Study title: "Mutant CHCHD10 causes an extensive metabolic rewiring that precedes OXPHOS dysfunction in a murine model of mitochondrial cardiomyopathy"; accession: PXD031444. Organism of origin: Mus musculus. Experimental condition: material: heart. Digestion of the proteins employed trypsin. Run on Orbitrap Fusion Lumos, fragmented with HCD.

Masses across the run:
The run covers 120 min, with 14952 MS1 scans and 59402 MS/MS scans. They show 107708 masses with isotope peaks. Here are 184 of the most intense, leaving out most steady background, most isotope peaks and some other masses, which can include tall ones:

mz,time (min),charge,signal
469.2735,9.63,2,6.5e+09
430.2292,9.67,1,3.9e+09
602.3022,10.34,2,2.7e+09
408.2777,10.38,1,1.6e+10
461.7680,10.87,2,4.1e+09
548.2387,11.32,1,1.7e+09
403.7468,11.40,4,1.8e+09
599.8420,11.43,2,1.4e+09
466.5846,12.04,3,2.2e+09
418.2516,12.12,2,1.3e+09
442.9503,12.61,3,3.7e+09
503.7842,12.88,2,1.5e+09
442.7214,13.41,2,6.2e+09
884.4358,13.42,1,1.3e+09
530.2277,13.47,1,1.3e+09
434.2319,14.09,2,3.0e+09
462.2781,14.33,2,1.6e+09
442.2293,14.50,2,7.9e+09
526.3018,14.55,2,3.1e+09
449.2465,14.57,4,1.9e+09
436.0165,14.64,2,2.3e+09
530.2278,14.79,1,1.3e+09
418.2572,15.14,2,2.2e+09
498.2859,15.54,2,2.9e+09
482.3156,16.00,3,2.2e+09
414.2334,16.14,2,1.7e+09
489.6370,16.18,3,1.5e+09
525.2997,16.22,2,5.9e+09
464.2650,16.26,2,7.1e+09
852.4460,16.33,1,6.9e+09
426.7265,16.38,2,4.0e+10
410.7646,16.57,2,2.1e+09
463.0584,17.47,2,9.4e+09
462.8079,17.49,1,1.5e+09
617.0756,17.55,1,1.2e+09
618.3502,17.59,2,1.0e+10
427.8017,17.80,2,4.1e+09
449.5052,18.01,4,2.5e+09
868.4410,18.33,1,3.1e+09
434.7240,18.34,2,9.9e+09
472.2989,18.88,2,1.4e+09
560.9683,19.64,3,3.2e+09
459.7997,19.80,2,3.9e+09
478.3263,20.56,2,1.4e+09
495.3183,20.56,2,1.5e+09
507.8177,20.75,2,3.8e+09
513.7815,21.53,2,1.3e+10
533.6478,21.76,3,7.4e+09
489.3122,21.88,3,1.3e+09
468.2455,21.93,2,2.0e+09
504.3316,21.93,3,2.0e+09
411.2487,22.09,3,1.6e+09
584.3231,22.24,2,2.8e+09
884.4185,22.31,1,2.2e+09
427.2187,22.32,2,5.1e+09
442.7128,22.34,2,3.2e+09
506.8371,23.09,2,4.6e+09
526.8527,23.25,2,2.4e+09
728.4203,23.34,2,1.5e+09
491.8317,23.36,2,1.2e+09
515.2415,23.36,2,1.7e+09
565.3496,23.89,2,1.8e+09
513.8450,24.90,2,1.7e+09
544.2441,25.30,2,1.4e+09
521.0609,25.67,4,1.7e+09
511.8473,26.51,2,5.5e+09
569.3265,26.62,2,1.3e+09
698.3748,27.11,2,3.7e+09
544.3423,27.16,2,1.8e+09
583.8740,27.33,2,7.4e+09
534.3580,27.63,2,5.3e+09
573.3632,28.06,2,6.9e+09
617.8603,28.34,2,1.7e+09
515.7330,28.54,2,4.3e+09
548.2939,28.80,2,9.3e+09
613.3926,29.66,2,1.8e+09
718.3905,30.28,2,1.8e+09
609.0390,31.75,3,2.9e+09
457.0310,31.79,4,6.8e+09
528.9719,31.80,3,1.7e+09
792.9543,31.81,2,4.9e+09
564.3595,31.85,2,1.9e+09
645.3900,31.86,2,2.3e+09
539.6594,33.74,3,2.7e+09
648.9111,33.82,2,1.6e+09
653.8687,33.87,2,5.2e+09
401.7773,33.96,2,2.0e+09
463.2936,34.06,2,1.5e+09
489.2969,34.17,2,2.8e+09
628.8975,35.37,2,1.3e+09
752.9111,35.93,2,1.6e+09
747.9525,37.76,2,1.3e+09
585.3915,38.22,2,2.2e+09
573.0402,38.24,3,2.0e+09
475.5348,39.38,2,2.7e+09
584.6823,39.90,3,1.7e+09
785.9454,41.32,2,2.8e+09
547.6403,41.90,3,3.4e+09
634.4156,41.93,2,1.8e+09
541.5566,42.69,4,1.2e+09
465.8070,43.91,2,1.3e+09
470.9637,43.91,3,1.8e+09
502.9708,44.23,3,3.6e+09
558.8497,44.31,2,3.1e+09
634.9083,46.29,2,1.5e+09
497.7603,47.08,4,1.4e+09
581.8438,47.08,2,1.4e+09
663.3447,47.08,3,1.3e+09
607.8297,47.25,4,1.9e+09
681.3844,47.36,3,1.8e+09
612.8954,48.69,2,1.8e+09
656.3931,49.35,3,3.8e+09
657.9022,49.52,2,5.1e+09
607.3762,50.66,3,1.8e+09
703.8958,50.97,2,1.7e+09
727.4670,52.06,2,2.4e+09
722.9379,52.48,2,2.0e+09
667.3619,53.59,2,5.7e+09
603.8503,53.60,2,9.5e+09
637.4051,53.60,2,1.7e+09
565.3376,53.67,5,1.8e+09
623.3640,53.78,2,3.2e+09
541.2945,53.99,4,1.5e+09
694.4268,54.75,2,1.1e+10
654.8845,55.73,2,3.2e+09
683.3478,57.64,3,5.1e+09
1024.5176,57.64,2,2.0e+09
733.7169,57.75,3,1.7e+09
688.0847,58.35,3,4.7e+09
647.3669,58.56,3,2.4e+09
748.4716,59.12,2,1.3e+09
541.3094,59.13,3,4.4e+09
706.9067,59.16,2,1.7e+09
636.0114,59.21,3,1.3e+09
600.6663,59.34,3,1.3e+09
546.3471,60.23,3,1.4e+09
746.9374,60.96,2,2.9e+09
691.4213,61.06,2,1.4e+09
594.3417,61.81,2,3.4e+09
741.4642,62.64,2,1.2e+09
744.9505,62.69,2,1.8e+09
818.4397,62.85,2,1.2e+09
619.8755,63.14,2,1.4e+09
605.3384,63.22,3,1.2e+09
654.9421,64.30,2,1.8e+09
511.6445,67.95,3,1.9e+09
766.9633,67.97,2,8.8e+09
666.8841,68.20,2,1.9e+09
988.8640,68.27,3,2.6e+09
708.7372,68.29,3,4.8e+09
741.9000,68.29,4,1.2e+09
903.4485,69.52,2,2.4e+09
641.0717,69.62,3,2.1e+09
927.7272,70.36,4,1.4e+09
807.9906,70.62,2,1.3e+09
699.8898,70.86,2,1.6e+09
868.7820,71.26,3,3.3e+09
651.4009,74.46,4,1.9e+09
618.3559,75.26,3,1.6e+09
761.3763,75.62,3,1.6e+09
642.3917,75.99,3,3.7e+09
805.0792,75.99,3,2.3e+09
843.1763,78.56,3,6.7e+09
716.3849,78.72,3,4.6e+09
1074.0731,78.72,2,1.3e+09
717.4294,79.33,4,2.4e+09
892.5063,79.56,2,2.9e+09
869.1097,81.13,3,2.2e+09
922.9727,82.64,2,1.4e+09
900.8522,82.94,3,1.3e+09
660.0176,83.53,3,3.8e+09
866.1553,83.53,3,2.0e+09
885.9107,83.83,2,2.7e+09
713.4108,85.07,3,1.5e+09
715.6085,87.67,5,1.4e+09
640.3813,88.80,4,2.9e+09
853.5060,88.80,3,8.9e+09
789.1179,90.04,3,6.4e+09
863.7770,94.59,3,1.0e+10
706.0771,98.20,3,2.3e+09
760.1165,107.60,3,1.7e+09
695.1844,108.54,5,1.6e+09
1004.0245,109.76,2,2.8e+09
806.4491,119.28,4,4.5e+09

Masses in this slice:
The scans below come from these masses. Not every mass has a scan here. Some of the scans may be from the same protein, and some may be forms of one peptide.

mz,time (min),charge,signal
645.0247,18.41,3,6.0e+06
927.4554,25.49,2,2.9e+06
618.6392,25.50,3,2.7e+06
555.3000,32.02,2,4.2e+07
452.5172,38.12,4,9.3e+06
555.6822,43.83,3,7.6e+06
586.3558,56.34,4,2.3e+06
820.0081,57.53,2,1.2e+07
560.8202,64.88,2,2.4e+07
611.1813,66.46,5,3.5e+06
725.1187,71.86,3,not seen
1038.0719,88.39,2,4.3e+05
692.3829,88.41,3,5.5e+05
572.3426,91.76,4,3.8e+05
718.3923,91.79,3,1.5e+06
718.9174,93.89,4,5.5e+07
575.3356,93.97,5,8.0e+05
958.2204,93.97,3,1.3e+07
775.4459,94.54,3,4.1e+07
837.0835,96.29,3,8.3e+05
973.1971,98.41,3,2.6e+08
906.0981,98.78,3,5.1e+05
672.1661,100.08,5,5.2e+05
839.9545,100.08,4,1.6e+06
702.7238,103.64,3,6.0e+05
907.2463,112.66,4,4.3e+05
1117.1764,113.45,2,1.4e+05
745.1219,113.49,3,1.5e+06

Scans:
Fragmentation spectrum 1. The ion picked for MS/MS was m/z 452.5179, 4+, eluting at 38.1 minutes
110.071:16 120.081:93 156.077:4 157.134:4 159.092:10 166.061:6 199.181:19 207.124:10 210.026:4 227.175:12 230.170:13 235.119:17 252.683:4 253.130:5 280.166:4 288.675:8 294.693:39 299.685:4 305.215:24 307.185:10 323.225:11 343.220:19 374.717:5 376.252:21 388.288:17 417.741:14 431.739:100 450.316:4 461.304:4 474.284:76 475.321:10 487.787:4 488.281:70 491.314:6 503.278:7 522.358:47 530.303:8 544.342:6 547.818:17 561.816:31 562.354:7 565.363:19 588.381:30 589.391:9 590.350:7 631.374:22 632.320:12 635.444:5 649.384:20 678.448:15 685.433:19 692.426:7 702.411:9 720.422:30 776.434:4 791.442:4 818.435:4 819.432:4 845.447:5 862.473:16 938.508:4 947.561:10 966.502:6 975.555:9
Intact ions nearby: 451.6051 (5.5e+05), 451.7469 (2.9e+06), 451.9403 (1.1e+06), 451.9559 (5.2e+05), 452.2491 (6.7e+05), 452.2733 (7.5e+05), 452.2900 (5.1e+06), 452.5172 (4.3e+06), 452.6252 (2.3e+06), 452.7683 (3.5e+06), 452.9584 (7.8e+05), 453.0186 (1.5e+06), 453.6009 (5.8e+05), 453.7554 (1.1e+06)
What each peak is: {"588.38": "y2 +HK[+304.2071]", "294.69": "y2^2", "685.43": "y3 +P", "343.22": "y3^2", "288.68": "b2^2 +[+304.2071]-RD", "374.72": "b4^2 +TA", "862.47": "b5 +N", "431.74": "b5^2", "975.56": "b6 +L", "488.28": "b6^2", "561.82": "b7^2 +F", "280.17": "b2-NH3^2", "845.45": "b5-NH3", "947.56": "a6", "207.12": "internal PH-CO", "235.12": "internal PH", "110.07": "immonium H", "120.08": "immonium F", "305.22": "intact tag"}
First choice: [+304.2071]-RDTANLFPHK[+304.2071] (0.99)
From: Ceruloplasmin (Cp, Q61147)

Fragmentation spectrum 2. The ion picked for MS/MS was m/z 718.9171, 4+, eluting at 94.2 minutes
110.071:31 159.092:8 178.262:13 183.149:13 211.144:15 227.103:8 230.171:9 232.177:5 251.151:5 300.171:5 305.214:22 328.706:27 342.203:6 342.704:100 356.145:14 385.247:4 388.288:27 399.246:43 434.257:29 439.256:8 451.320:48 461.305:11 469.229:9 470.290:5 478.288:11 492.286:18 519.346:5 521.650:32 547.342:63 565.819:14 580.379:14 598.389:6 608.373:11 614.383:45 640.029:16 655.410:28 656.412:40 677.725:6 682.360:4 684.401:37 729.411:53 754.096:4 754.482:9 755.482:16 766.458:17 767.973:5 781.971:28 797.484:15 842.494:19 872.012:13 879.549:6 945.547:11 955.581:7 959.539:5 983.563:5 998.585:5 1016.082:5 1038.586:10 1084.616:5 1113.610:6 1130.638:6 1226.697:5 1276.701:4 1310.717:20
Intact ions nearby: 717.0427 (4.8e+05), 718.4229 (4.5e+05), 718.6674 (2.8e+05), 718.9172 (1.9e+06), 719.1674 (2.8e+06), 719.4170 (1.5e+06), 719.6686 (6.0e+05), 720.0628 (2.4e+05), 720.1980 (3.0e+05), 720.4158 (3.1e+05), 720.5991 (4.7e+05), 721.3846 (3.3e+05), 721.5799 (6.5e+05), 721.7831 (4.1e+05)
What each peak is: {"451.32": "y1 +K[+304.2071]", "614.38": "y2 +Y", "729.41": "y3 +D", "842.49": "y4 +I", "955.58": "y5 +L", "478.29": "y5^2", "1084.62": "y6 +E", "1310.72": "y8 +PE", "872.01": "y9^2 +K[+304.2071]", "945.55": "y10^2 +F", "1038.59": "y11^2 +W", "434.26": "b1 +[+304.2071]-E", "547.34": "b2 +I", "684.40": "b3 +H", "342.70": "b3^2", "797.48": "b4 +L", "399.25": "b4^2", "983.56": "b5 +W", "492.29": "b5^2", "1130.64": "b6 +F", "565.82": "b6^2", "781.97": "b7^2 +K[+304.2071]", "521.65": "b7^3", "959.54": "b10^2 +PEE", "640.03": "b10^3", "1016.08": "b11^2 +L", "677.73": "b11^3", "519.35": "a2", "227.10": "internal PE", "251.15": "internal IH", "300.17": "internal LW", "342.20": "internal LID", "356.15": "internal PEE", "469.23": "internal PEEL", "580.38": "internal FK[+304.2071]", "766.46": "internal WFK[+304.2071]", "110.07": "immonium H", "159.09": "immonium W", "305.21": "intact tag"}
First choice: [+304.2071]-EIHLWFK[+304.2071]PEELIDYK[+304.2071] (0.99)
From: Nucleoside diphosphate kinase B (Nme2, Q01768)

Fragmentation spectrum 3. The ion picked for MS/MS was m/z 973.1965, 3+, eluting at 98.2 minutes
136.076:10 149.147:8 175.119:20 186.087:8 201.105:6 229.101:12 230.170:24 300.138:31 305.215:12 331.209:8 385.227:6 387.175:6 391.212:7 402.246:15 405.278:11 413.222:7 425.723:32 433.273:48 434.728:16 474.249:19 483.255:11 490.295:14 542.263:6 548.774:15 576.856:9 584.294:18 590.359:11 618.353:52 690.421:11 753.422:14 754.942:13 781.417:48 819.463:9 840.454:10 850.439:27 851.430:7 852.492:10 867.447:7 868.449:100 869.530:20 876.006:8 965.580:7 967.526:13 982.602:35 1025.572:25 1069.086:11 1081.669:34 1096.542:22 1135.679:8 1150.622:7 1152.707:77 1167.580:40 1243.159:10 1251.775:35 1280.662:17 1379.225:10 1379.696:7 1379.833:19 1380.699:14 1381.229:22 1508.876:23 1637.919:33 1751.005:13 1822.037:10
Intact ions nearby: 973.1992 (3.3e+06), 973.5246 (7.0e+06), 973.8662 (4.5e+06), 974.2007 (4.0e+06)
What each peak is: none
First choice: unassigned

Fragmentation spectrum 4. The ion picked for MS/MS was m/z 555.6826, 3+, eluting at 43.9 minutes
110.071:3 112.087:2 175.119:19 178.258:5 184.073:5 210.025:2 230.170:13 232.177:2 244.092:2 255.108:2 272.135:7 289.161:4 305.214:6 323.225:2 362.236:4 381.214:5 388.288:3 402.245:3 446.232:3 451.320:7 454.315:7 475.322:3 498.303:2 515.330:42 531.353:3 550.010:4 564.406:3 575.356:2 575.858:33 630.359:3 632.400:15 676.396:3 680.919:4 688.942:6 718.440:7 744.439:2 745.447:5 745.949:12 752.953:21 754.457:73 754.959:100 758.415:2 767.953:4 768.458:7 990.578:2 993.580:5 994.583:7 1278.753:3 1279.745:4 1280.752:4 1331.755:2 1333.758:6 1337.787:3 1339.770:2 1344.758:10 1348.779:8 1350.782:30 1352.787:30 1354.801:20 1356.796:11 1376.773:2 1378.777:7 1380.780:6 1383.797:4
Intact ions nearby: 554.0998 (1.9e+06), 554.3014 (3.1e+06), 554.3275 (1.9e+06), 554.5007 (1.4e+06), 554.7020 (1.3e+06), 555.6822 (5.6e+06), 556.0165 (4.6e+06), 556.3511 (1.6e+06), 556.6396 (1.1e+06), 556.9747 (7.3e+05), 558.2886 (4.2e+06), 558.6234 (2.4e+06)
What each peak is: {"175.12": "y1 +R", "289.16": "y2 +N", "402.25": "y3 +I", "515.33": "y4 +L", "630.36": "y5 +D", "758.42": "y6 +Q", "362.24": "b1 +[+304.2071]-G", "475.32": "b2 +I", "454.32": "b3^2 +K[+304.2071]", "575.86": "b5^2 +QD", "632.40": "b6^2 +L", "688.94": "b7^2 +I", "272.14": "y2-NH3", "498.30": "y4-NH3", "550.01": "parent-NH3^3", "676.40": "internal K[+304.2071]QD", "112.09": "immonium R-NH3", "305.21": "intact tag"}
First choice: [+304.2071]-GIK[+304.2071]QDLINR (0.99)
From: SAP domain-containing ribonucleoprotein (Sarnp, Q9D1J3)

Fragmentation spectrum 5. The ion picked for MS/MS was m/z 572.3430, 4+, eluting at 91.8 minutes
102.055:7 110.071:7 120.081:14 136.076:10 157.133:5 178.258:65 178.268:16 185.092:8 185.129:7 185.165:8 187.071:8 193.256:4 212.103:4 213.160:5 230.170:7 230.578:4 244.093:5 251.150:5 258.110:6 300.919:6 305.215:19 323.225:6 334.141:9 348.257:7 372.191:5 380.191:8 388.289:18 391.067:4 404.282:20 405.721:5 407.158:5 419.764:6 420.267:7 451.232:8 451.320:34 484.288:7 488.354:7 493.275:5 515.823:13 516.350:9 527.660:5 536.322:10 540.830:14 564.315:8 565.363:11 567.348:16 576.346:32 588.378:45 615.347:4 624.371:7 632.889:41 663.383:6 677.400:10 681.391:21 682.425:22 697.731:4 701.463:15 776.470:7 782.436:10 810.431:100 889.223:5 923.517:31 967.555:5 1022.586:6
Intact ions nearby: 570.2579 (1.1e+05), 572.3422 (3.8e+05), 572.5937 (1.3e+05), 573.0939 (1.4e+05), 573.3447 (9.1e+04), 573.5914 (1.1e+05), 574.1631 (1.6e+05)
What each peak is: {"451.32": "y1 +K[+304.2071]", "588.38": "y2 +H", "701.46": "y3 +L", "419.76": "y4^2 +H", "967.56": "y5 +E", "484.29": "y5^2", "540.83": "y6^2 +L", "576.35": "y7^2 +A", "632.89": "y8^2 +L", "682.43": "y9^2 +V", "404.28": "b1 +[+304.2071]-V", "567.35": "b2 +Y", "624.37": "b3 +G", "681.39": "b4 +G", "810.43": "b5 +E", "923.52": "b6 +I", "1022.59": "b7 +V", "663.38": "b4-H2O", "782.44": "a5", "157.13": "internal LA-CO", "185.13": "internal LA", "185.17": "internal IV-CO", "187.07": "internal GE", "213.16": "internal IV", "244.09": "internal GGE", "251.15": "internal HL", "380.19": "internal LEH", "407.16": "internal YGGE", "451.23": "internal ALEH", "493.28": "internal LEHL", "102.06": "immonium E", "110.07": "immonium H", "136.08": "immonium Y", "305.22": "intact tag", "420.27": "y4^2 M+1"}
First choice: [+304.2071]-VYGGEIVLALEHLHK[+304.2071] (0.99)
From: Ribosomal protein S6 kinase alpha-4 (Rps6ka4, Q9Z2B9)

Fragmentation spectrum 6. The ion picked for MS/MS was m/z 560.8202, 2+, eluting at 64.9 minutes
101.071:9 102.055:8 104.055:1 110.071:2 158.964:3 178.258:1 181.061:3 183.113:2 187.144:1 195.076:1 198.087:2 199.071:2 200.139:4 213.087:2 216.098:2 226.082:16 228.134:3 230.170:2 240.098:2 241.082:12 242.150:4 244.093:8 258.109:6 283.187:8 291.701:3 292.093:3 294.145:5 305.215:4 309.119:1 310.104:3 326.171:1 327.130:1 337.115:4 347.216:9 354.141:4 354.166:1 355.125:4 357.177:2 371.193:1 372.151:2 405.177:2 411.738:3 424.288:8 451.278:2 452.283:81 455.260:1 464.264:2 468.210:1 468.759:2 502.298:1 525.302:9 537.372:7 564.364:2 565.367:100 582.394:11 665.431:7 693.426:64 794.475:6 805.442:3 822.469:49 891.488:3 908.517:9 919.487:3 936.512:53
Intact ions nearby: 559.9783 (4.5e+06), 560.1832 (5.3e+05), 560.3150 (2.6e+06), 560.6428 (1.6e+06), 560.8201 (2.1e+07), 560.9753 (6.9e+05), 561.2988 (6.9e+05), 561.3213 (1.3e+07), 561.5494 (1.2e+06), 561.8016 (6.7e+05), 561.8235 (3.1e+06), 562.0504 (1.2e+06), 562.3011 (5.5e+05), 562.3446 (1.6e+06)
What each peak is: none
First choice: unidentified

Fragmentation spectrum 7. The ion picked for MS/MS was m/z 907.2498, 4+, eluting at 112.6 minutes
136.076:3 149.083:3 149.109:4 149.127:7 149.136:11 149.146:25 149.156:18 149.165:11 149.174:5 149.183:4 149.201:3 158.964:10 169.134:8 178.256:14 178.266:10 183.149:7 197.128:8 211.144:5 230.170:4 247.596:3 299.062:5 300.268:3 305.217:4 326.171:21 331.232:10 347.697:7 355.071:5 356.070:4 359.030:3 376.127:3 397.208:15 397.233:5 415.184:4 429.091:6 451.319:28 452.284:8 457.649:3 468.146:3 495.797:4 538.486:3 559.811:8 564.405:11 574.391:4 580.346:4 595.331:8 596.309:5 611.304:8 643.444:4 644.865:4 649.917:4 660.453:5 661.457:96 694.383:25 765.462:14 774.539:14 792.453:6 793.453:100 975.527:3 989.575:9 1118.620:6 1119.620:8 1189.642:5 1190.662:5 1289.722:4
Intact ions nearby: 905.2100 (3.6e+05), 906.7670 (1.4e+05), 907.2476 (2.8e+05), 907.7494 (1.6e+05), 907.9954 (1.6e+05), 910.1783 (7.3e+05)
What each peak is: {"451.32": "y1 +K[+304.2071]", "564.41": "y2 +L", "661.46": "y3 +P", "331.23": "y3^2", "774.54": "y4 +L", "452.28": "b1 +[+304.2071]-F", "580.35": "b2 +Q", "694.38": "b3 +N", "793.45": "b4 +V", "989.58": "b6 +PV", "1118.62": "b7 +E", "1189.64": "b8 +A", "643.44": "y3-H2O", "765.46": "a4", "169.13": "internal VP-CO", "183.15": "internal LP-CO", "197.13": "internal VP", "211.14": "internal LP", "326.17": "internal PVE", "376.13": "internal ASGC[+57.0215]", "397.21": "internal PVEA", "415.18": "internal EAVD", "611.30": "internal PVEAVD", "136.08": "immonium Y", "305.22": "intact tag"}
First choice: [+304.2071]-FQNVPVEAVDASGC[+57.0215]AINYQGLSNLLPLK[+304.2071] (0.90)
From: Distal membrane-arm assembly complex protein 2 (Dmac2, Q9D7K5)

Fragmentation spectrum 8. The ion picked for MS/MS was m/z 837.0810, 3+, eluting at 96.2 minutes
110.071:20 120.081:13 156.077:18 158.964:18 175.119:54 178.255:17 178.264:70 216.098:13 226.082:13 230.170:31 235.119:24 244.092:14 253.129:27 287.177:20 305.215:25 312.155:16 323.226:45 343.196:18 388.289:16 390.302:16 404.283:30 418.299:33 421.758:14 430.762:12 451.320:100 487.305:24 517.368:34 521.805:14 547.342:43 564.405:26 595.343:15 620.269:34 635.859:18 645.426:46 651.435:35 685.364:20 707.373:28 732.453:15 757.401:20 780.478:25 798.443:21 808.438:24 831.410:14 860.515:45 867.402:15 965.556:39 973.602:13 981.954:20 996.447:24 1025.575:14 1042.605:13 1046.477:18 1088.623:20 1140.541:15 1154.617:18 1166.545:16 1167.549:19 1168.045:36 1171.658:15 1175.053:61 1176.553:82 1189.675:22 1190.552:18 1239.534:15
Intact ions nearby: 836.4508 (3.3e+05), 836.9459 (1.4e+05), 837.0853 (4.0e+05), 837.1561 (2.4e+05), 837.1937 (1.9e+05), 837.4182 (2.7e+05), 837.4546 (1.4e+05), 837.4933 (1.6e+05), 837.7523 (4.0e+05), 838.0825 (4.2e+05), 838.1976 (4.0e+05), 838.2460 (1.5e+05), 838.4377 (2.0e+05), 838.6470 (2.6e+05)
What each peak is: {"175.12": "y1 +R", "287.18": "y4^2 +EIR", "1042.61": "y8", "521.81": "y8^2", "635.86": "y10^2 +VE", "757.40": "y12^2 +NE", "981.95": "y15^2 +C[+57.0215]C[+57.0215]E", "1046.48": "y16^2 +E", "418.30": "b1 +[+304.2071]-L", "547.34": "b2 +E", "707.37": "b3 +C[+57.0215]", "867.40": "b4 +C[+57.0215]", "996.45": "b5 +E", "1239.53": "b7 +NE", "685.36": "y5-NH3", "798.44": "y6-NH3", "1025.58": "y8-NH3", "1154.62": "y9-NH3", "390.30": "a1", "831.41": "parent-NH3^3", "305.22": "intact tag"}
First choice: [+304.2071]-LEC[+57.0215]C[+57.0215]ENEVENIIEEIRR (0.99)
From: NEDD8 ultimate buster 1 (Nub1, P54729)
Further peaks fit a co-eluting peptide: [+304.2071]-VLQSQLDTLLQGQESIK[+304.2071]/3 at m/z 836.83, with y1 451.32, b2 517.37, y2 564.41, b3 645.43, y3 651.44, b4 732.45, y4 780.48, b5 860.52, y6 965.56, b6 973.60, b7 1088.62, b8 1189.68

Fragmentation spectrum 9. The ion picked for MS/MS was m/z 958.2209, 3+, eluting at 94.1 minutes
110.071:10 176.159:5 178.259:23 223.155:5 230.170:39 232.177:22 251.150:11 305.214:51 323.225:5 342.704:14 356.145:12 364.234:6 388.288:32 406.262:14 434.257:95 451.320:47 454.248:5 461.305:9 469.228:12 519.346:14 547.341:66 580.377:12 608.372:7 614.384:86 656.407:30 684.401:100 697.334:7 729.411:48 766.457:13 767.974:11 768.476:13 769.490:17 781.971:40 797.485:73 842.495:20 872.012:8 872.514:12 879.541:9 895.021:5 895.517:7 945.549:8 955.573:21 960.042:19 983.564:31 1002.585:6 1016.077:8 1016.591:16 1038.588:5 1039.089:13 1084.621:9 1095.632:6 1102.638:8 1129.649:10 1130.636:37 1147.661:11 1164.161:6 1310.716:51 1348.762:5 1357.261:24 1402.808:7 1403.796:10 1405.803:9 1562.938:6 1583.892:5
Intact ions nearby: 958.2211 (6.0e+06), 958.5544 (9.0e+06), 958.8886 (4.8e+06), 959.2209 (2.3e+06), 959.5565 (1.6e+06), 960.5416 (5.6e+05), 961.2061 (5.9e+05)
The same neutral mass as scan 2, in a different charge state and at about the same time. Recurring here: that scan's y3, y4, y5, y6, y8, y9^2, y10^2 and y11^2.
What each peak is: {"451.32": "y1 +K[+304.2071]", "614.38": "y2 +Y", "729.41": "y3 +D", "842.50": "y4 +I", "955.57": "y5 +L", "1084.62": "y6 +E", "1310.72": "y8 +PE", "872.01": "y9^2 +K[+304.2071]", "945.55": "y10^2 +F", "1038.59": "y11^2 +W", "434.26": "b1 +[+304.2071]-E", "547.34": "b2 +I", "684.40": "b3 +H", "342.70": "b3^2", "797.49": "b4 +L", "983.56": "b5 +W", "1130.64": "b6 +F", "1562.94": "b7 +K[+304.2071]", "781.97": "b7^2", "895.02": "b9^2 +PE", "1016.08": "b11^2 +EL", "406.26": "a1", "519.35": "a2", "656.41": "a3", "769.49": "a4", "1102.64": "a6", "223.16": "internal IH-CO", "251.15": "internal IH", "356.15": "internal PEE", "364.23": "internal IHL", "469.23": "internal PEEL", "580.38": "internal FK[+304.2071]", "766.46": "internal WFK[+304.2071]", "879.54": "internal LWFK[+304.2071]", "110.07": "immonium H", "305.21": "intact tag", "872.51": "y9^2 M+1", "895.52": "b9^2 M+1"}
First choice: [+304.2071]-EIHLWFK[+304.2071]PEELIDYK[+304.2071] (0.99)
From: Nucleoside diphosphate kinase B (Nme2, Q01768)

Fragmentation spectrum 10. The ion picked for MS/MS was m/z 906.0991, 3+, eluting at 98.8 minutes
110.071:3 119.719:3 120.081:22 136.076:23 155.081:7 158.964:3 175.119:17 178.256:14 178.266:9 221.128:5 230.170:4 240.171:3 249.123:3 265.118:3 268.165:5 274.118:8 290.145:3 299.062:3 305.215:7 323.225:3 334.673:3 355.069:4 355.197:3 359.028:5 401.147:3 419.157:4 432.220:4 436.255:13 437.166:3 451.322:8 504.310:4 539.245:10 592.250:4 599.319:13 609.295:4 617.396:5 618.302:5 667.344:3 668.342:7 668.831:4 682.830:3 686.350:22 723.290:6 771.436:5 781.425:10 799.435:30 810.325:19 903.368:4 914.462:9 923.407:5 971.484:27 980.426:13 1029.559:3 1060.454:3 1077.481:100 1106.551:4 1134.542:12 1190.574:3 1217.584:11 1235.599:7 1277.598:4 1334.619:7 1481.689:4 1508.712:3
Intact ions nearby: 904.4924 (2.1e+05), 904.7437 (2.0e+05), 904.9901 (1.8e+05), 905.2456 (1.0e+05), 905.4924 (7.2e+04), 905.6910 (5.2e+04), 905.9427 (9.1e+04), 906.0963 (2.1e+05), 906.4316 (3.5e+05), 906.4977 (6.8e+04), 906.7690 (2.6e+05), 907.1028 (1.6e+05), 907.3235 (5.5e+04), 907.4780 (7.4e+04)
What each peak is: {"175.12": "y1 +R", "290.15": "y2 +D", "432.22": "y4 +AA", "592.25": "y5 +C[+57.0215]", "723.29": "y6 +M", "810.33": "y7 +S", "923.41": "y8 +L", "980.43": "y9 +G", "1077.48": "y10 +P", "539.25": "y10^2", "1190.57": "y11 +L", "1277.60": "y12 +S", "1334.62": "y13 +G", "1481.69": "y14 +F", "436.26": "b1 +[+304.2071]-M", "599.32": "b2 +Y", "686.35": "b3 +S", "799.44": "b4 +I", "914.46": "b5 +N[+0.9840]", "971.48": "b6 +G", "1134.54": "b7 +Y", "1235.60": "b8 +T", "1060.45": "y10-NH3", "668.34": "b3-H2O", "781.43": "b4-H2O", "1217.58": "b8-H2O", "1508.71": "b11-H2O", "771.44": "a4", "1106.55": "a7", "155.08": "internal PG", "221.13": "internal TF-CO", "249.12": "internal TF", "265.12": "internal YT", "268.17": "internal LPG", "355.20": "internal GSLP", "437.17": "internal N[+0.9840]GYT", "120.08": "immonium F", "136.08": "immonium Y", "305.22": "intact tag"}
First choice: [+304.2071]-MYSIN[+0.9840]GYTFGSLPGLSMC[+57.0215]AADR (0.99)
From: Ceruloplasmin (Cp, Q61147)

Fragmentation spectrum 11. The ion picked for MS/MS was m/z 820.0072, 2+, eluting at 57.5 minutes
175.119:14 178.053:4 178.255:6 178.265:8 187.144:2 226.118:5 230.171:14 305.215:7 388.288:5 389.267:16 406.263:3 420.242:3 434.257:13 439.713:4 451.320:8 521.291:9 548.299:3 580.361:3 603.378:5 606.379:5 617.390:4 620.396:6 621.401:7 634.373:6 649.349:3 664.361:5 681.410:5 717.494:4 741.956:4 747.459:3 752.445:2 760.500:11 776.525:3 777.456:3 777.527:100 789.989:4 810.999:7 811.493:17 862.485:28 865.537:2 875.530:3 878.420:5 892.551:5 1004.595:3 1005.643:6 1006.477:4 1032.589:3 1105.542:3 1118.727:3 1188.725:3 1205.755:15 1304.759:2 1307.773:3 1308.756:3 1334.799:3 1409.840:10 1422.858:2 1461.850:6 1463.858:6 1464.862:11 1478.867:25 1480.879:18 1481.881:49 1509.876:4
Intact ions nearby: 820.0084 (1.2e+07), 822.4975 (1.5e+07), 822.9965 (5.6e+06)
What each peak is: {"175.12": "y1 +R", "777.53": "y4 +GIK[+304.2071]", "389.27": "y4^2", "892.55": "y5 +D", "1005.64": "y6 +I", "1118.73": "y7 +L", "1205.76": "y8 +S", "603.38": "y8^2", "434.26": "b1 +[+304.2071]-E", "521.29": "b2 +S", "634.37": "b3 +L", "747.46": "b4 +I", "862.49": "b5 +D", "1032.59": "b7 +GI", "760.50": "y4-NH3", "875.53": "y5-NH3", "1188.73": "y8-NH3", "406.26": "a1", "606.38": "a3", "1004.60": "a7", "811.00": "parent-H2O^2", "811.49": "parent-NH3^2", "305.22": "intact tag"}
First choice: [+304.2071]-ESLIDGIK[+304.2071]R (0.50); [+304.2071]-ESILDGLK[+304.2071]R (0.50)
From: Adenosylhomocysteinase (Ahcy, P50247) (or a close relative)

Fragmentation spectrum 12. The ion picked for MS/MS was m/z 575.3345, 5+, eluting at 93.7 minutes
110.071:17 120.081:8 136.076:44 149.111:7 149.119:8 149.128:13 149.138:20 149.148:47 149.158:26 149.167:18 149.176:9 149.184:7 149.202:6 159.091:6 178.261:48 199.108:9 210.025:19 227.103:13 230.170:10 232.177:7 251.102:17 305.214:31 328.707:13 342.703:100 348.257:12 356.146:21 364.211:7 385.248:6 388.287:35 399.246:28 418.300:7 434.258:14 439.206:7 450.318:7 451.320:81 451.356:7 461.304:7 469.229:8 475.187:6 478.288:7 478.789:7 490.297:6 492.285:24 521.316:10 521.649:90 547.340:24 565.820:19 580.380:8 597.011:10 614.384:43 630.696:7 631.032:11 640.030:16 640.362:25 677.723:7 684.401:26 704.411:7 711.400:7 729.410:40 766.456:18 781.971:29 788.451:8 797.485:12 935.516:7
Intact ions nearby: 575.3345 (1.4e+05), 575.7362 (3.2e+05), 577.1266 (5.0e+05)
The same neutral mass as scan 2, in a different charge state. The peaks in common include that scan's b7^2, b7^3, b10^3, b11^3, y1, y2, y3 and y5^2.
What each peak is: {"451.32": "y1 +K[+304.2071]", "614.38": "y2 +Y", "729.41": "y3 +D", "478.29": "y5^2 +LI", "630.70": "y10^3", "434.26": "b1 +[+304.2071]-E", "547.34": "b2 +I", "684.40": "b3 +H", "342.70": "b3^2", "797.49": "b4 +L", "399.25": "b4^2", "492.29": "b5^2 +W", "565.82": "b6^2 +F", "781.97": "b7^2 +K[+304.2071]", "521.65": "b7^3", "597.01": "b9^3 +PE", "640.03": "b10^3 +E", "677.72": "b11^3 +L", "711.40": "y3-H2O", "199.11": "internal PE-CO", "227.10": "internal PE", "356.15": "internal PEE", "469.23": "internal PEEL", "580.38": "internal FK[+304.2071]", "766.46": "internal WFK[+304.2071]", "788.45": "internal K[+304.2071]PEE", "110.07": "immonium H", "120.08": "immonium F", "136.08": "immonium Y", "159.09": "immonium W", "305.21": "intact tag", "478.79": "y5^2 M+1", "631.03": "y10^3 M+1", "640.36": "b10^3 M+1"}
First choice: [+304.2071]-EIHLWFK[+304.2071]PEELIDYK[+304.2071] (0.99)
From: Nucleoside diphosphate kinase B (Nme2, Q01768)

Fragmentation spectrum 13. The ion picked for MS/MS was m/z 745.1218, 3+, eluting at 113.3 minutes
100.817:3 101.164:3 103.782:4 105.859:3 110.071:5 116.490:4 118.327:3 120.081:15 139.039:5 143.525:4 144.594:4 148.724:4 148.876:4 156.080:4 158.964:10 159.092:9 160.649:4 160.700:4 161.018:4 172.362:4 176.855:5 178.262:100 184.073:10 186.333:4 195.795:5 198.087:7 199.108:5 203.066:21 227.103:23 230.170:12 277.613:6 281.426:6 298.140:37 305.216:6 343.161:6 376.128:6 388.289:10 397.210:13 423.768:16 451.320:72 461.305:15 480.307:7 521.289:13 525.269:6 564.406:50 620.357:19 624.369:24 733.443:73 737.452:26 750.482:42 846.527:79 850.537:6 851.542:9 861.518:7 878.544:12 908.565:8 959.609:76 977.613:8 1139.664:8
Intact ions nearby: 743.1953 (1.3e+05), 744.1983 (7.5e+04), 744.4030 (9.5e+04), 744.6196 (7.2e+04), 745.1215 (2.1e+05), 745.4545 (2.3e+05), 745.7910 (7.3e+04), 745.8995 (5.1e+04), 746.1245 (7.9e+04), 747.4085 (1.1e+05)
What each peak is: {"451.32": "y1 +K[+304.2071]", "564.41": "y2 +I", "750.48": "y3 +W", "878.54": "y4 +Q", "977.61": "y5 +V", "521.29": "b2 +[+304.2071]-TD", "620.36": "b3 +V", "733.44": "b4 +L", "846.53": "b5 +I", "959.61": "b6 +L", "861.52": "y4-NH3", "199.11": "internal PE-CO", "227.10": "internal PE", "298.14": "internal PEA", "397.21": "internal PEAV", "525.27": "internal PEAVQ", "159.09": "immonium W", "305.22": "intact tag"}
First choice: [+304.2071]-TDVLILPEAVQWIK[+304.2071] (0.99)
From: Endoplasmic reticulum aminopeptidase 1 (Erap1, Q9EQH2)

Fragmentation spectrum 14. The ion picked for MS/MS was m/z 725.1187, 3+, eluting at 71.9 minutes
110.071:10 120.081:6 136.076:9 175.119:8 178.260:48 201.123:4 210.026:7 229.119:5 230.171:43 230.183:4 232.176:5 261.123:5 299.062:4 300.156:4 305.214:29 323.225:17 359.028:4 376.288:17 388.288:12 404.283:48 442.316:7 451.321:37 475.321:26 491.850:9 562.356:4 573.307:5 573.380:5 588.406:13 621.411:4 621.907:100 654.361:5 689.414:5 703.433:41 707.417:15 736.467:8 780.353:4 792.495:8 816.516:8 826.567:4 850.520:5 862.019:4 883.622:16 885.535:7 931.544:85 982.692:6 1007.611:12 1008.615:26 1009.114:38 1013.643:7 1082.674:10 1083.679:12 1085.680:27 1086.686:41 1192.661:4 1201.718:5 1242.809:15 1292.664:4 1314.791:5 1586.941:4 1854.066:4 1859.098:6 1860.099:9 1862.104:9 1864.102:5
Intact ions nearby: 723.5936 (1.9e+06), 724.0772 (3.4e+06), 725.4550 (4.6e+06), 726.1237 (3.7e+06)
What each peak is: {"451.32": "y1 +K[+304.2071]", "883.62": "y2 +K[+304.2071]", "442.32": "y2^2", "982.69": "y3 +V", "491.85": "y3^2", "573.38": "y4^2 +Y", "1242.81": "y5 +P", "621.91": "y5^2", "885.54": "y10^2", "404.28": "b1 +[+304.2071]-V", "475.32": "b2 +A", "588.41": "b3 +L", "703.43": "b4 +D", "816.52": "b5 +L", "931.54": "b6 +D", "862.02": "b10^2", "376.29": "a1", "201.12": "internal LD-CO", "229.12": "internal LD", "261.12": "internal PY", "300.16": "internal ALD", "792.50": "internal PYVK[+304.2071]", "136.08": "immonium Y", "305.21": "intact tag"}
First choice: [+304.2071]-VALDLDPYVK[+304.2071]K[+304.2071] (0.99)
From: SNARE-associated protein Snapin (Snapin, Q9Z266)

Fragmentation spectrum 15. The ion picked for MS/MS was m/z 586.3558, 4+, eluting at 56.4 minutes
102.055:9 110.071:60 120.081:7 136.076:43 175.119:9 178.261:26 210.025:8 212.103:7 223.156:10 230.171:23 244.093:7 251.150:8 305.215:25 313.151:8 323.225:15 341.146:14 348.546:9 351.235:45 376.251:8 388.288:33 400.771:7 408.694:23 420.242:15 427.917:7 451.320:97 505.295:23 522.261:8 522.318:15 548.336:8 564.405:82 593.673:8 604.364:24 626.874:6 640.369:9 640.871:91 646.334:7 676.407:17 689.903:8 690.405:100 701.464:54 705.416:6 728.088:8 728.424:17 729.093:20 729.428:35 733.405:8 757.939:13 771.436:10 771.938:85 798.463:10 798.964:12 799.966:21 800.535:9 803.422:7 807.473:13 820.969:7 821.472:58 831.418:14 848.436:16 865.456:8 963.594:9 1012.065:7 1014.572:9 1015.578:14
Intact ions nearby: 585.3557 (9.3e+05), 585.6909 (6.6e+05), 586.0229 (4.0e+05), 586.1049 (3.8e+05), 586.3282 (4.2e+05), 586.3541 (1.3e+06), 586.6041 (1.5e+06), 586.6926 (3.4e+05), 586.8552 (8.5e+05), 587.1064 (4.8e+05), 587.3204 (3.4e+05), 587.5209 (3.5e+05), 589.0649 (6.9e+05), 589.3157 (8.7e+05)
What each peak is: {"451.32": "y1 +K[+304.2071]", "564.41": "y2 +L", "701.46": "y3 +H", "351.24": "y3^2", "800.54": "y4 +V", "400.77": "y4^2", "963.59": "y5 +Y", "376.25": "b1 +[+304.2071]-A", "505.30": "b2 +E", "604.36": "b3 +V", "733.41": "b4 +E", "848.44": "b5 +D", "640.87": "b6^2 +K[+304.2071]", "690.41": "b7^2 +V", "771.94": "b8^2 +Y", "821.47": "b9^2 +V", "593.67": "b10^3 +H", "705.42": "a4", "223.16": "internal HL-CO", "251.15": "internal HL", "548.34": "internal DK[+304.2071]", "102.06": "immonium E", "110.07": "immonium H", "136.08": "immonium Y", "305.22": "intact tag"}
First choice: [+304.2071]-AEVEDK[+304.2071]VYVHLK[+304.2071] (0.99)
From: Ceruloplasmin (Cp, Q61147)

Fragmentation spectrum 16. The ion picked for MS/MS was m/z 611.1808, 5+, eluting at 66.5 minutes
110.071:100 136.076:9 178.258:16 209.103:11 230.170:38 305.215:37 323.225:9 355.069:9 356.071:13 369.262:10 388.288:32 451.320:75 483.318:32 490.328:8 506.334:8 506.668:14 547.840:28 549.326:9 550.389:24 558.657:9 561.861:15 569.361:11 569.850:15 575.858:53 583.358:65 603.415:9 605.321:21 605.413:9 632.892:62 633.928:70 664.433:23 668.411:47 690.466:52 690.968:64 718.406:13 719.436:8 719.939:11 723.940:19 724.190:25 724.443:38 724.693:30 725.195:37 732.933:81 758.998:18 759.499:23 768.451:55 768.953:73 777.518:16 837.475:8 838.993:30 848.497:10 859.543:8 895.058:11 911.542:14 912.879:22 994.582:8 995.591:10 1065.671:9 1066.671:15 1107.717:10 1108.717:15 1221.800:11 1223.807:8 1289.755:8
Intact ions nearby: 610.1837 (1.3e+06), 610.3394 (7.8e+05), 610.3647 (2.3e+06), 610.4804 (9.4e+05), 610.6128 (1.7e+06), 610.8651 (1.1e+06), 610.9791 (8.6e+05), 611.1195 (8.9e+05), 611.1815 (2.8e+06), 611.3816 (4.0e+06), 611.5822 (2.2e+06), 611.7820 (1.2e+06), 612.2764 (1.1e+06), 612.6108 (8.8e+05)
What each peak is: {"451.32": "y1 +K[+304.2071]", "550.39": "y2 +V", "664.43": "y3 +N", "777.52": "y4 +L", "605.41": "y5^2 +K[+304.2071]", "633.93": "y6^2 +G", "690.47": "y7^2 +L", "759.00": "y8^2 +H", "506.33": "y8^3", "369.26": "b1^2 +[+304.2071]-K[+304.2071]", "483.32": "b3^2 +LD", "547.84": "b4^2 +E", "583.36": "b5^2 +A", "632.89": "b6^2 +V", "668.41": "b7^2 +A", "732.93": "b8^2 +E", "768.45": "b9^2 +A", "209.10": "internal AH", "603.42": "internal LGK[+304.2071]", "110.07": "immonium H", "305.22": "intact tag", "506.67": "y8^3 M+1", "690.97": "y7^2 M+1", "759.50": "y8^2 M+1", "768.95": "b9^2 M+1"}
First choice: [+304.2071]-K[+304.2071]LDEAVAEAHLGK[+304.2071]LNVK[+304.2071] (0.99)
From: Adenosylhomocysteinase (Ahcy, P50247)

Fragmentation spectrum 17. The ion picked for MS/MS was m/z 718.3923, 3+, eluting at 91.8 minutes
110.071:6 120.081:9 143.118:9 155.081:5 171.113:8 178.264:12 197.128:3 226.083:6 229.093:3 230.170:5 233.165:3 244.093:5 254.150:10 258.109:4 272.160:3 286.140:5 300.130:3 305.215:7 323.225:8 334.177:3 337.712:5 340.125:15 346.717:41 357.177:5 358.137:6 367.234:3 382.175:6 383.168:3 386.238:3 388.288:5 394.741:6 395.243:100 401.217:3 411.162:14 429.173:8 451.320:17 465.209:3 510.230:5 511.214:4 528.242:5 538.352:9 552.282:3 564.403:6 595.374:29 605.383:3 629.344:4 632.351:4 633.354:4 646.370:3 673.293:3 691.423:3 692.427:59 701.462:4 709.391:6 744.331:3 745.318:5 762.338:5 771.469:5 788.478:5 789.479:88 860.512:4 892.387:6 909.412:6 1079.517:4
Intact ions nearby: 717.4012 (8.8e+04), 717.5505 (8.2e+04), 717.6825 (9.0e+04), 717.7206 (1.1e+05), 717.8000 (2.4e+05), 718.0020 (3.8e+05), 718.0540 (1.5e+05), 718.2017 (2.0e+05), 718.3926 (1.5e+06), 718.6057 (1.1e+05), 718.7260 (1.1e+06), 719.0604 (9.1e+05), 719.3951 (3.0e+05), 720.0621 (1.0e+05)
What each peak is: {"451.32": "y1 +K[+304.2071]", "538.35": "y2 +S", "595.37": "y3 +G", "692.43": "y4 +P", "346.72": "y4^2", "789.48": "y5 +P", "395.24": "y5^2", "860.51": "y6 +A", "244.09": "b2 +EN", "358.14": "b3 +N", "429.17": "b4 +A", "528.24": "b5 +V", "762.34": "b7 +YA", "909.41": "b8 +F", "1079.52": "b10 +LG", "337.71": "y4-H2O^2", "771.47": "y5-H2O", "386.24": "y5-H2O^2", "226.08": "b2-H2O", "340.13": "b3-H2O", "411.16": "b4-H2O", "510.23": "b5-H2O", "511.21": "b5-NH3", "673.29": "b6-H2O", "744.33": "b7-H2O", "745.32": "b7-NH3", "892.39": "b8-NH3", "143.12": "internal AV-CO", "155.08": "internal PG", "171.11": "internal AV", "229.09": "internal NN", "254.15": "internal GLT-H2O", "272.16": "internal GLT", "300.13": "internal NNA", "334.18": "internal AVY", "382.18": "internal YAF", "120.08": "immonium F", "305.22": "intact tag"}
First choice: ENNAVYAFLGLTAPPGSK[+304.2071] (0.99)
From: Adapter Sh3bgrl (Sh3bgrl, Q9JJU8)

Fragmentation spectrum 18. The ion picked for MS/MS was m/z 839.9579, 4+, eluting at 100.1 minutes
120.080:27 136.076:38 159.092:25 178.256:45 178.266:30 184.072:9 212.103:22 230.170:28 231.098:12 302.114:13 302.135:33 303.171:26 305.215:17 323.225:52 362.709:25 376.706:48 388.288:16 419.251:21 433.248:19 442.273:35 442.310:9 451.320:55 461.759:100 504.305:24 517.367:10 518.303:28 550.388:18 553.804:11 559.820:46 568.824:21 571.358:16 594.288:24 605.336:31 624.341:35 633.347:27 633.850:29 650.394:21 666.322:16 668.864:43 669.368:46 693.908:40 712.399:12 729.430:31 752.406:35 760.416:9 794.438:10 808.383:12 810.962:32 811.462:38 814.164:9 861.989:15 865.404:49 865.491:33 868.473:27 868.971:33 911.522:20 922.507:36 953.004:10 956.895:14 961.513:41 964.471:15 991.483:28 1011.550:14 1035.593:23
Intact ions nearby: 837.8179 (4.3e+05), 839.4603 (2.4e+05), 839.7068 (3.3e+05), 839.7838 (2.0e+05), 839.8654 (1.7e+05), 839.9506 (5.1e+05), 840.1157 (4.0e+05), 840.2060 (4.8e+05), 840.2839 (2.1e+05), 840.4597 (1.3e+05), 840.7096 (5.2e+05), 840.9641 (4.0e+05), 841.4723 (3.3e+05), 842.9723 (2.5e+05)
What each peak is: {"451.32": "y1 +K[+304.2071]", "442.31": "y2^2 +K[+304.2071]", "571.36": "y4^2 +EE", "650.39": "y6^2 +GT", "693.91": "y7^2 +S", "729.43": "y8^2 +A", "810.96": "y9^2 +Y", "868.47": "y10^2 +D", "961.51": "y11^2 +W", "442.27": "b1 +[+304.2071]-H", "605.34": "b2 +Y", "303.17": "b2^2", "752.41": "b3 +F", "376.71": "b3^2", "865.49": "b4 +I", "433.25": "b4^2", "922.51": "b5 +G", "461.76": "b5^2", "1035.59": "b6 +I", "518.30": "b6^2", "568.82": "b7^2 +T", "633.35": "b8^2 +E", "668.86": "b9^2 +A", "953.00": "y11-NH3^2", "559.82": "b7-H2O^2", "624.34": "b8-H2O^2", "231.10": "internal TE", "302.11": "internal WD", "302.14": "internal TEA", "120.08": "immonium F", "136.08": "immonium Y", "159.09": "immonium W", "305.22": "intact tag", "633.85": "b8^2 M+1", "669.37": "b9^2 M+1", "811.46": "y9^2 M+1", "868.97": "y10^2 M+1"}
First choice: [+304.2071]-HYFIGITEAVWDYASGTEEK[+304.2071]K[+304.2071] (0.99)
From: Ceruloplasmin (Cp, Q61147)

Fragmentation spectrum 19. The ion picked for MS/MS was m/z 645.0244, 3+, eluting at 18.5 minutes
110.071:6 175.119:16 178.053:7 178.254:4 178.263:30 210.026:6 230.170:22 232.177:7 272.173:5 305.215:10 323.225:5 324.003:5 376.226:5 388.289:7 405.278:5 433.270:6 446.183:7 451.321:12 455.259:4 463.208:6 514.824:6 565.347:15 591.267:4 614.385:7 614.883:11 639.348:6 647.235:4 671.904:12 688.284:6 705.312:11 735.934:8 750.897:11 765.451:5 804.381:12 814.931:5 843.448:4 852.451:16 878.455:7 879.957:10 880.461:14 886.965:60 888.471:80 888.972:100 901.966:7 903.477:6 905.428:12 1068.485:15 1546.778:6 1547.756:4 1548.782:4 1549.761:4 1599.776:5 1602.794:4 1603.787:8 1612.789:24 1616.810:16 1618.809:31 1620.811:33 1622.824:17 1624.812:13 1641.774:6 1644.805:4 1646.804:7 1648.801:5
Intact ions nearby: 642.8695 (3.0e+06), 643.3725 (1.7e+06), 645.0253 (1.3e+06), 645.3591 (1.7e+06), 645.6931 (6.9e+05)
What each peak is: {"175.12": "y1 +R", "463.21": "y3 +C[+57.0215]Q", "591.27": "y4 +Q", "705.31": "y5 +N", "804.38": "y6 +V", "905.43": "y7 +T", "1068.49": "y8 +Y", "750.90": "y9^2 +K[+304.2071]", "433.27": "b1 +[+304.2071]-Q", "514.82": "b3^2 +K[+304.2071]Y", "565.35": "b4^2 +T", "614.88": "b5^2 +V", "671.90": "b6^2 +N", "735.93": "b7^2 +Q", "446.18": "y3-NH3", "688.28": "y5-NH3", "405.28": "a1", "639.35": "parent-NH3^3", "305.22": "intact tag"}
First choice: [+304.2071]-QK[+304.2071]YTVNQC[+57.0215]QR (0.99)
From: Ceruloplasmin (Cp, Q61147)

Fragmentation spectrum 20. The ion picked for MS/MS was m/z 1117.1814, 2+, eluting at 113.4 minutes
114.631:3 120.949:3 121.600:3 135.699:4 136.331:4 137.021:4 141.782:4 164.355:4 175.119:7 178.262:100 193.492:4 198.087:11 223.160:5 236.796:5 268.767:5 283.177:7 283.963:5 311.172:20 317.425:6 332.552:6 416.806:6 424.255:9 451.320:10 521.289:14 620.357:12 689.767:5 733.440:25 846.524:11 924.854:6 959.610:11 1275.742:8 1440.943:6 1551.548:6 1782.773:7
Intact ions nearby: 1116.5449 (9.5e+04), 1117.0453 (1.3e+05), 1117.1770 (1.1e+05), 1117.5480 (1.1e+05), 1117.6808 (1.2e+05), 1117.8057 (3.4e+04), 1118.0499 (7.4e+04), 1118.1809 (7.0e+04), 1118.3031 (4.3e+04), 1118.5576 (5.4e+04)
Same neutral mass as scan 13, at another charge and at about the same time. Recurring here: that scan's b2, b3, b4, b5, b6 and y1.
What each peak is: {"451.32": "y1 +K[+304.2071]", "521.29": "b2 +[+304.2071]-TD", "620.36": "b3 +V", "733.44": "b4 +L", "846.52": "b5 +I", "959.61": "b6 +L"}
First choice: [+304.2071]-TDVLILPEAVQWIK[+304.2071] (0.90)
From: Endoplasmic reticulum aminopeptidase 1 (Erap1, Q9EQH2)

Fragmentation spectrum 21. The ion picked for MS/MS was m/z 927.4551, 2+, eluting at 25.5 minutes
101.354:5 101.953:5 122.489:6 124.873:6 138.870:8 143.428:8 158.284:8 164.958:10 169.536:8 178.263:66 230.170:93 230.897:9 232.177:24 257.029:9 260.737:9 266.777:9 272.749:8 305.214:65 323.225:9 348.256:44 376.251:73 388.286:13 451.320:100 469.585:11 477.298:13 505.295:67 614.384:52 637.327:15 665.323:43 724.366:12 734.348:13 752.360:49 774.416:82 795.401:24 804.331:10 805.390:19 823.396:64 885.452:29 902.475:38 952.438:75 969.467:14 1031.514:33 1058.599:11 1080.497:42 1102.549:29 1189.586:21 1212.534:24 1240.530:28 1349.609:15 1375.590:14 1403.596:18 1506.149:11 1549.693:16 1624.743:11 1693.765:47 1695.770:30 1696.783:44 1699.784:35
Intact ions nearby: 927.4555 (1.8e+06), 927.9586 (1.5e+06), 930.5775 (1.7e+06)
What each peak is: {"451.32": "y1 +K[+304.2071]", "614.38": "y2 +Y", "774.42": "y3 +C[+57.0215]", "902.48": "y4 +Q", "1031.51": "y5 +E", "1102.55": "y6 +A", "1189.59": "y7 +S", "1349.61": "y8 +C[+57.0215]", "376.25": "b1 +[+304.2071]-A", "505.30": "b2 +E", "665.32": "b3 +C[+57.0215]", "752.36": "b4 +S", "823.40": "b5 +A", "952.44": "b6 +E", "1080.50": "b7 +Q", "1240.53": "b8 +C[+57.0215]", "1403.60": "b9 +Y", "885.45": "y4-NH3", "734.35": "b4-H2O", "805.39": "b5-H2O", "348.26": "a1", "477.30": "a2", "637.33": "a3", "724.37": "a4", "795.40": "a5", "1212.53": "a8", "1375.59": "a9", "305.21": "intact tag"}
First choice: [+304.2071]-AEC[+57.0215]SAEQC[+57.0215]YK[+304.2071] (0.99)
From: NADP-dependent malic enzyme (Me1, P06801)

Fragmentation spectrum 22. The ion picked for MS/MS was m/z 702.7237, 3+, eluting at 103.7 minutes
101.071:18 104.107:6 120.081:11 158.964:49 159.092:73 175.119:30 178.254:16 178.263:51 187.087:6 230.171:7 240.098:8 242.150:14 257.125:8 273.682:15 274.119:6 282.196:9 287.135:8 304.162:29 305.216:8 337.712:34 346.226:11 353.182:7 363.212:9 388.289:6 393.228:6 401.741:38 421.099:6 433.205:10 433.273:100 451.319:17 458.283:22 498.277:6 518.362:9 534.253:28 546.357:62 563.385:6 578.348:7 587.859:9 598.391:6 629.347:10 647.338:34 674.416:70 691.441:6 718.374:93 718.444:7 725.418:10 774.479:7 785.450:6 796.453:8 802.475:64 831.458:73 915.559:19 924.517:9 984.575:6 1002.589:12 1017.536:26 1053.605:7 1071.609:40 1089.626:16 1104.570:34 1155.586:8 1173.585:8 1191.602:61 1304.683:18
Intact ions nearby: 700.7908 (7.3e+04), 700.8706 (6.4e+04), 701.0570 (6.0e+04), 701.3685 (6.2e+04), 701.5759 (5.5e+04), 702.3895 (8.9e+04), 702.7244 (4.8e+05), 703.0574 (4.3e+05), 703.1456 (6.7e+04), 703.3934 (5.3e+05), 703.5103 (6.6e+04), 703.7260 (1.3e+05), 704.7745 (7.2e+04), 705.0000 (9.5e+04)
What each peak is: {"175.12": "y1 +R", "304.16": "y2 +E", "433.21": "y3 +E", "534.25": "y4 +T", "647.34": "y5 +L", "718.37": "y6 +A", "831.46": "y7 +L", "1017.54": "y8 +W", "1104.57": "y9 +S", "1191.60": "y10 +S", "1304.68": "y11 +L", "433.27": "b1 +[+304.2071]-Q", "546.36": "b2 +L", "674.42": "b3 +Q", "802.48": "b4 +Q", "915.56": "b5 +L", "1002.59": "b6 +S", "1089.63": "b7 +S", "287.14": "y2-NH3", "1173.59": "y10-H2O", "785.45": "b4-NH3", "984.58": "b6-H2O", "1071.61": "b7-H2O", "518.36": "a2", "774.48": "a4", "242.15": "internal LQ", "257.13": "internal QQ", "274.12": "internal SW", "101.07": "immonium Q", "159.09": "immonium W", "305.22": "intact tag"}
First choice: [+304.2071]-QLQQLSSWLALTEER (0.99)
From: Utrophin (Utrn, E9Q6R7)

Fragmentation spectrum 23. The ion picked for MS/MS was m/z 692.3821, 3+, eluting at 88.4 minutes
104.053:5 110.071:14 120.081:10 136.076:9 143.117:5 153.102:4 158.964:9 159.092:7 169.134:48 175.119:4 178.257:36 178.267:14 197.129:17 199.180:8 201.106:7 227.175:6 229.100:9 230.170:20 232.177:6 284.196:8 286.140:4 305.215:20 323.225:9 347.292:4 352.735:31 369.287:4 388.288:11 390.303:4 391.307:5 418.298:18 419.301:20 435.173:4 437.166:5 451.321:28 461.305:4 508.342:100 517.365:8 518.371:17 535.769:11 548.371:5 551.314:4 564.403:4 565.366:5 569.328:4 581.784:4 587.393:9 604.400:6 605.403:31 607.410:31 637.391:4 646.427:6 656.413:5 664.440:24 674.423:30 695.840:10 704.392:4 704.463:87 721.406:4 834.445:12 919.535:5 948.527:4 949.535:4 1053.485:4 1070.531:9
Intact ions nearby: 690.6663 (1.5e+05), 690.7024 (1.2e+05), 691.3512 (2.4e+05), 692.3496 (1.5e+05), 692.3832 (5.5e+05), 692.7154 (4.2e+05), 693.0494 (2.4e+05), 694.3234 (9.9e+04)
What each peak is: {"451.32": "y1 +K[+304.2071]", "508.34": "y2 +G", "607.41": "y3 +V", "704.46": "y4 +P", "352.74": "y4^2", "227.18": "b2 +IL", "284.20": "b3 +G", "569.33": "b6 +LGD", "1070.53": "b11", "551.31": "b6-H2O", "199.18": "a2", "286.14": "internal LGD", "104.05": "immonium M", "305.22": "intact tag"}
First choice: ILGLGDLGC[+57.0215]NGMGIPVGK[+304.2071] (0.90)
From: NADP-dependent malic enzyme (Me1, P06801)

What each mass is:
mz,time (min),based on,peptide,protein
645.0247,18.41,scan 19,[+304.2071]-QK[+304.2071]YTVNQC[+57.0215]QR,Cp
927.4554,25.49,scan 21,[+304.2071]-AEC[+57.0215]SAEQC[+57.0215]YK[+304.2071],Me1
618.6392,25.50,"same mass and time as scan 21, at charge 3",[+304.2071]-AEC[+57.0215]SAEQC[+57.0215]YK[+304.2071],Me1
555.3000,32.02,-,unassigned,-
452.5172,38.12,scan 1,[+304.2071]-RDTANLFPHK[+304.2071],Cp
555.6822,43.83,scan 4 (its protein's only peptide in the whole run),[+304.2071]-GIK[+304.2071]QDLINR,Sarnp (rests on one peptide)
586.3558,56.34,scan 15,[+304.2071]-AEVEDK[+304.2071]VYVHLK[+304.2071],Cp
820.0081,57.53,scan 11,[+304.2071]-ESLIDGIK[+304.2071]R (I or L uncertain),Ahcy (or a close relative)
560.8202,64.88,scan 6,unassigned,-
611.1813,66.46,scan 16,[+304.2071]-K[+304.2071]LDEAVAEAHLGK[+304.2071]LNVK[+304.2071],Ahcy
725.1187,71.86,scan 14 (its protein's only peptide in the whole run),[+304.2071]-VALDLDPYVK[+304.2071]K[+304.2071],Snapin (rests on one peptide)
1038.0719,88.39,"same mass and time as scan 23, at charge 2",ILGLGDLGC[+57.0215]NGMGIPVGK[+304.2071],Me1
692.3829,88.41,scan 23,ILGLGDLGC[+57.0215]NGMGIPVGK[+304.2071],Me1
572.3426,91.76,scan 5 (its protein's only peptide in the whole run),[+304.2071]-VYGGEIVLALEHLHK[+304.2071],Rps6ka4 (rests on one peptide)
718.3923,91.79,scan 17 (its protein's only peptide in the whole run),ENNAVYAFLGLTAPPGSK[+304.2071],Sh3bgrl (rests on one peptide)
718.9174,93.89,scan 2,[+304.2071]-EIHLWFK[+304.2071]PEELIDYK[+304.2071],Nme2
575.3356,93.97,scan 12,[+304.2071]-EIHLWFK[+304.2071]PEELIDYK[+304.2071],Nme2
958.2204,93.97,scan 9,[+304.2071]-EIHLWFK[+304.2071]PEELIDYK[+304.2071],Nme2
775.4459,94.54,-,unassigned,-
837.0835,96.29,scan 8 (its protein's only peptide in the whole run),[+304.2071]-LEC[+57.0215]C[+57.0215]ENEVENIIEEIRR,Nub1 (rests on one peptide)
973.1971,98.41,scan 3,unassigned,-
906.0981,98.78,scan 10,[+304.2071]-MYSIN[+0.9840]GYTFGSLPGLSMC[+57.0215]AADR,Cp
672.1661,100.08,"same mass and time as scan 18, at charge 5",[+304.2071]-HYFIGITEAVWDYASGTEEK[+304.2071]K[+304.2071],Cp
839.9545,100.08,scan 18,[+304.2071]-HYFIGITEAVWDYASGTEEK[+304.2071]K[+304.2071],Cp
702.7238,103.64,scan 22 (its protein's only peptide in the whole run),[+304.2071]-QLQQLSSWLALTEER,Utrn (rests on one peptide)
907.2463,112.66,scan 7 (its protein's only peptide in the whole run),[+304.2071]-FQNVPVEAVDASGC[+57.0215]AINYQGLSNLLPLK[+304.2071],Dmac2 (rests on one peptide)
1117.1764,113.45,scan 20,[+304.2071]-TDVLILPEAVQWIK[+304.2071],Erap1
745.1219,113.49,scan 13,[+304.2071]-TDVLILPEAVQWIK[+304.2071],Erap1

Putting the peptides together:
- Scans 1, 10, 15, 18 and 19: 5 peptides of Ceruloplasmin (Cp, Q61147). These scans cover residues 23-43, 99-110, 258-279, 667-676 and 706-715 of its 1061 residues.
- Scans 11 and 16: 2 peptides of Adenosylhomocysteinase (Ahcy, P50247). These scans cover residues 197-205 and 389-405 of its 432 residues. 1 of the peptides could also come from a close relative.
- Scans 21 and 23: 2 peptides of NADP-dependent malic enzyme (Me1, P06801). These scans cover residues 156-173 and 413-422 of its 572 residues.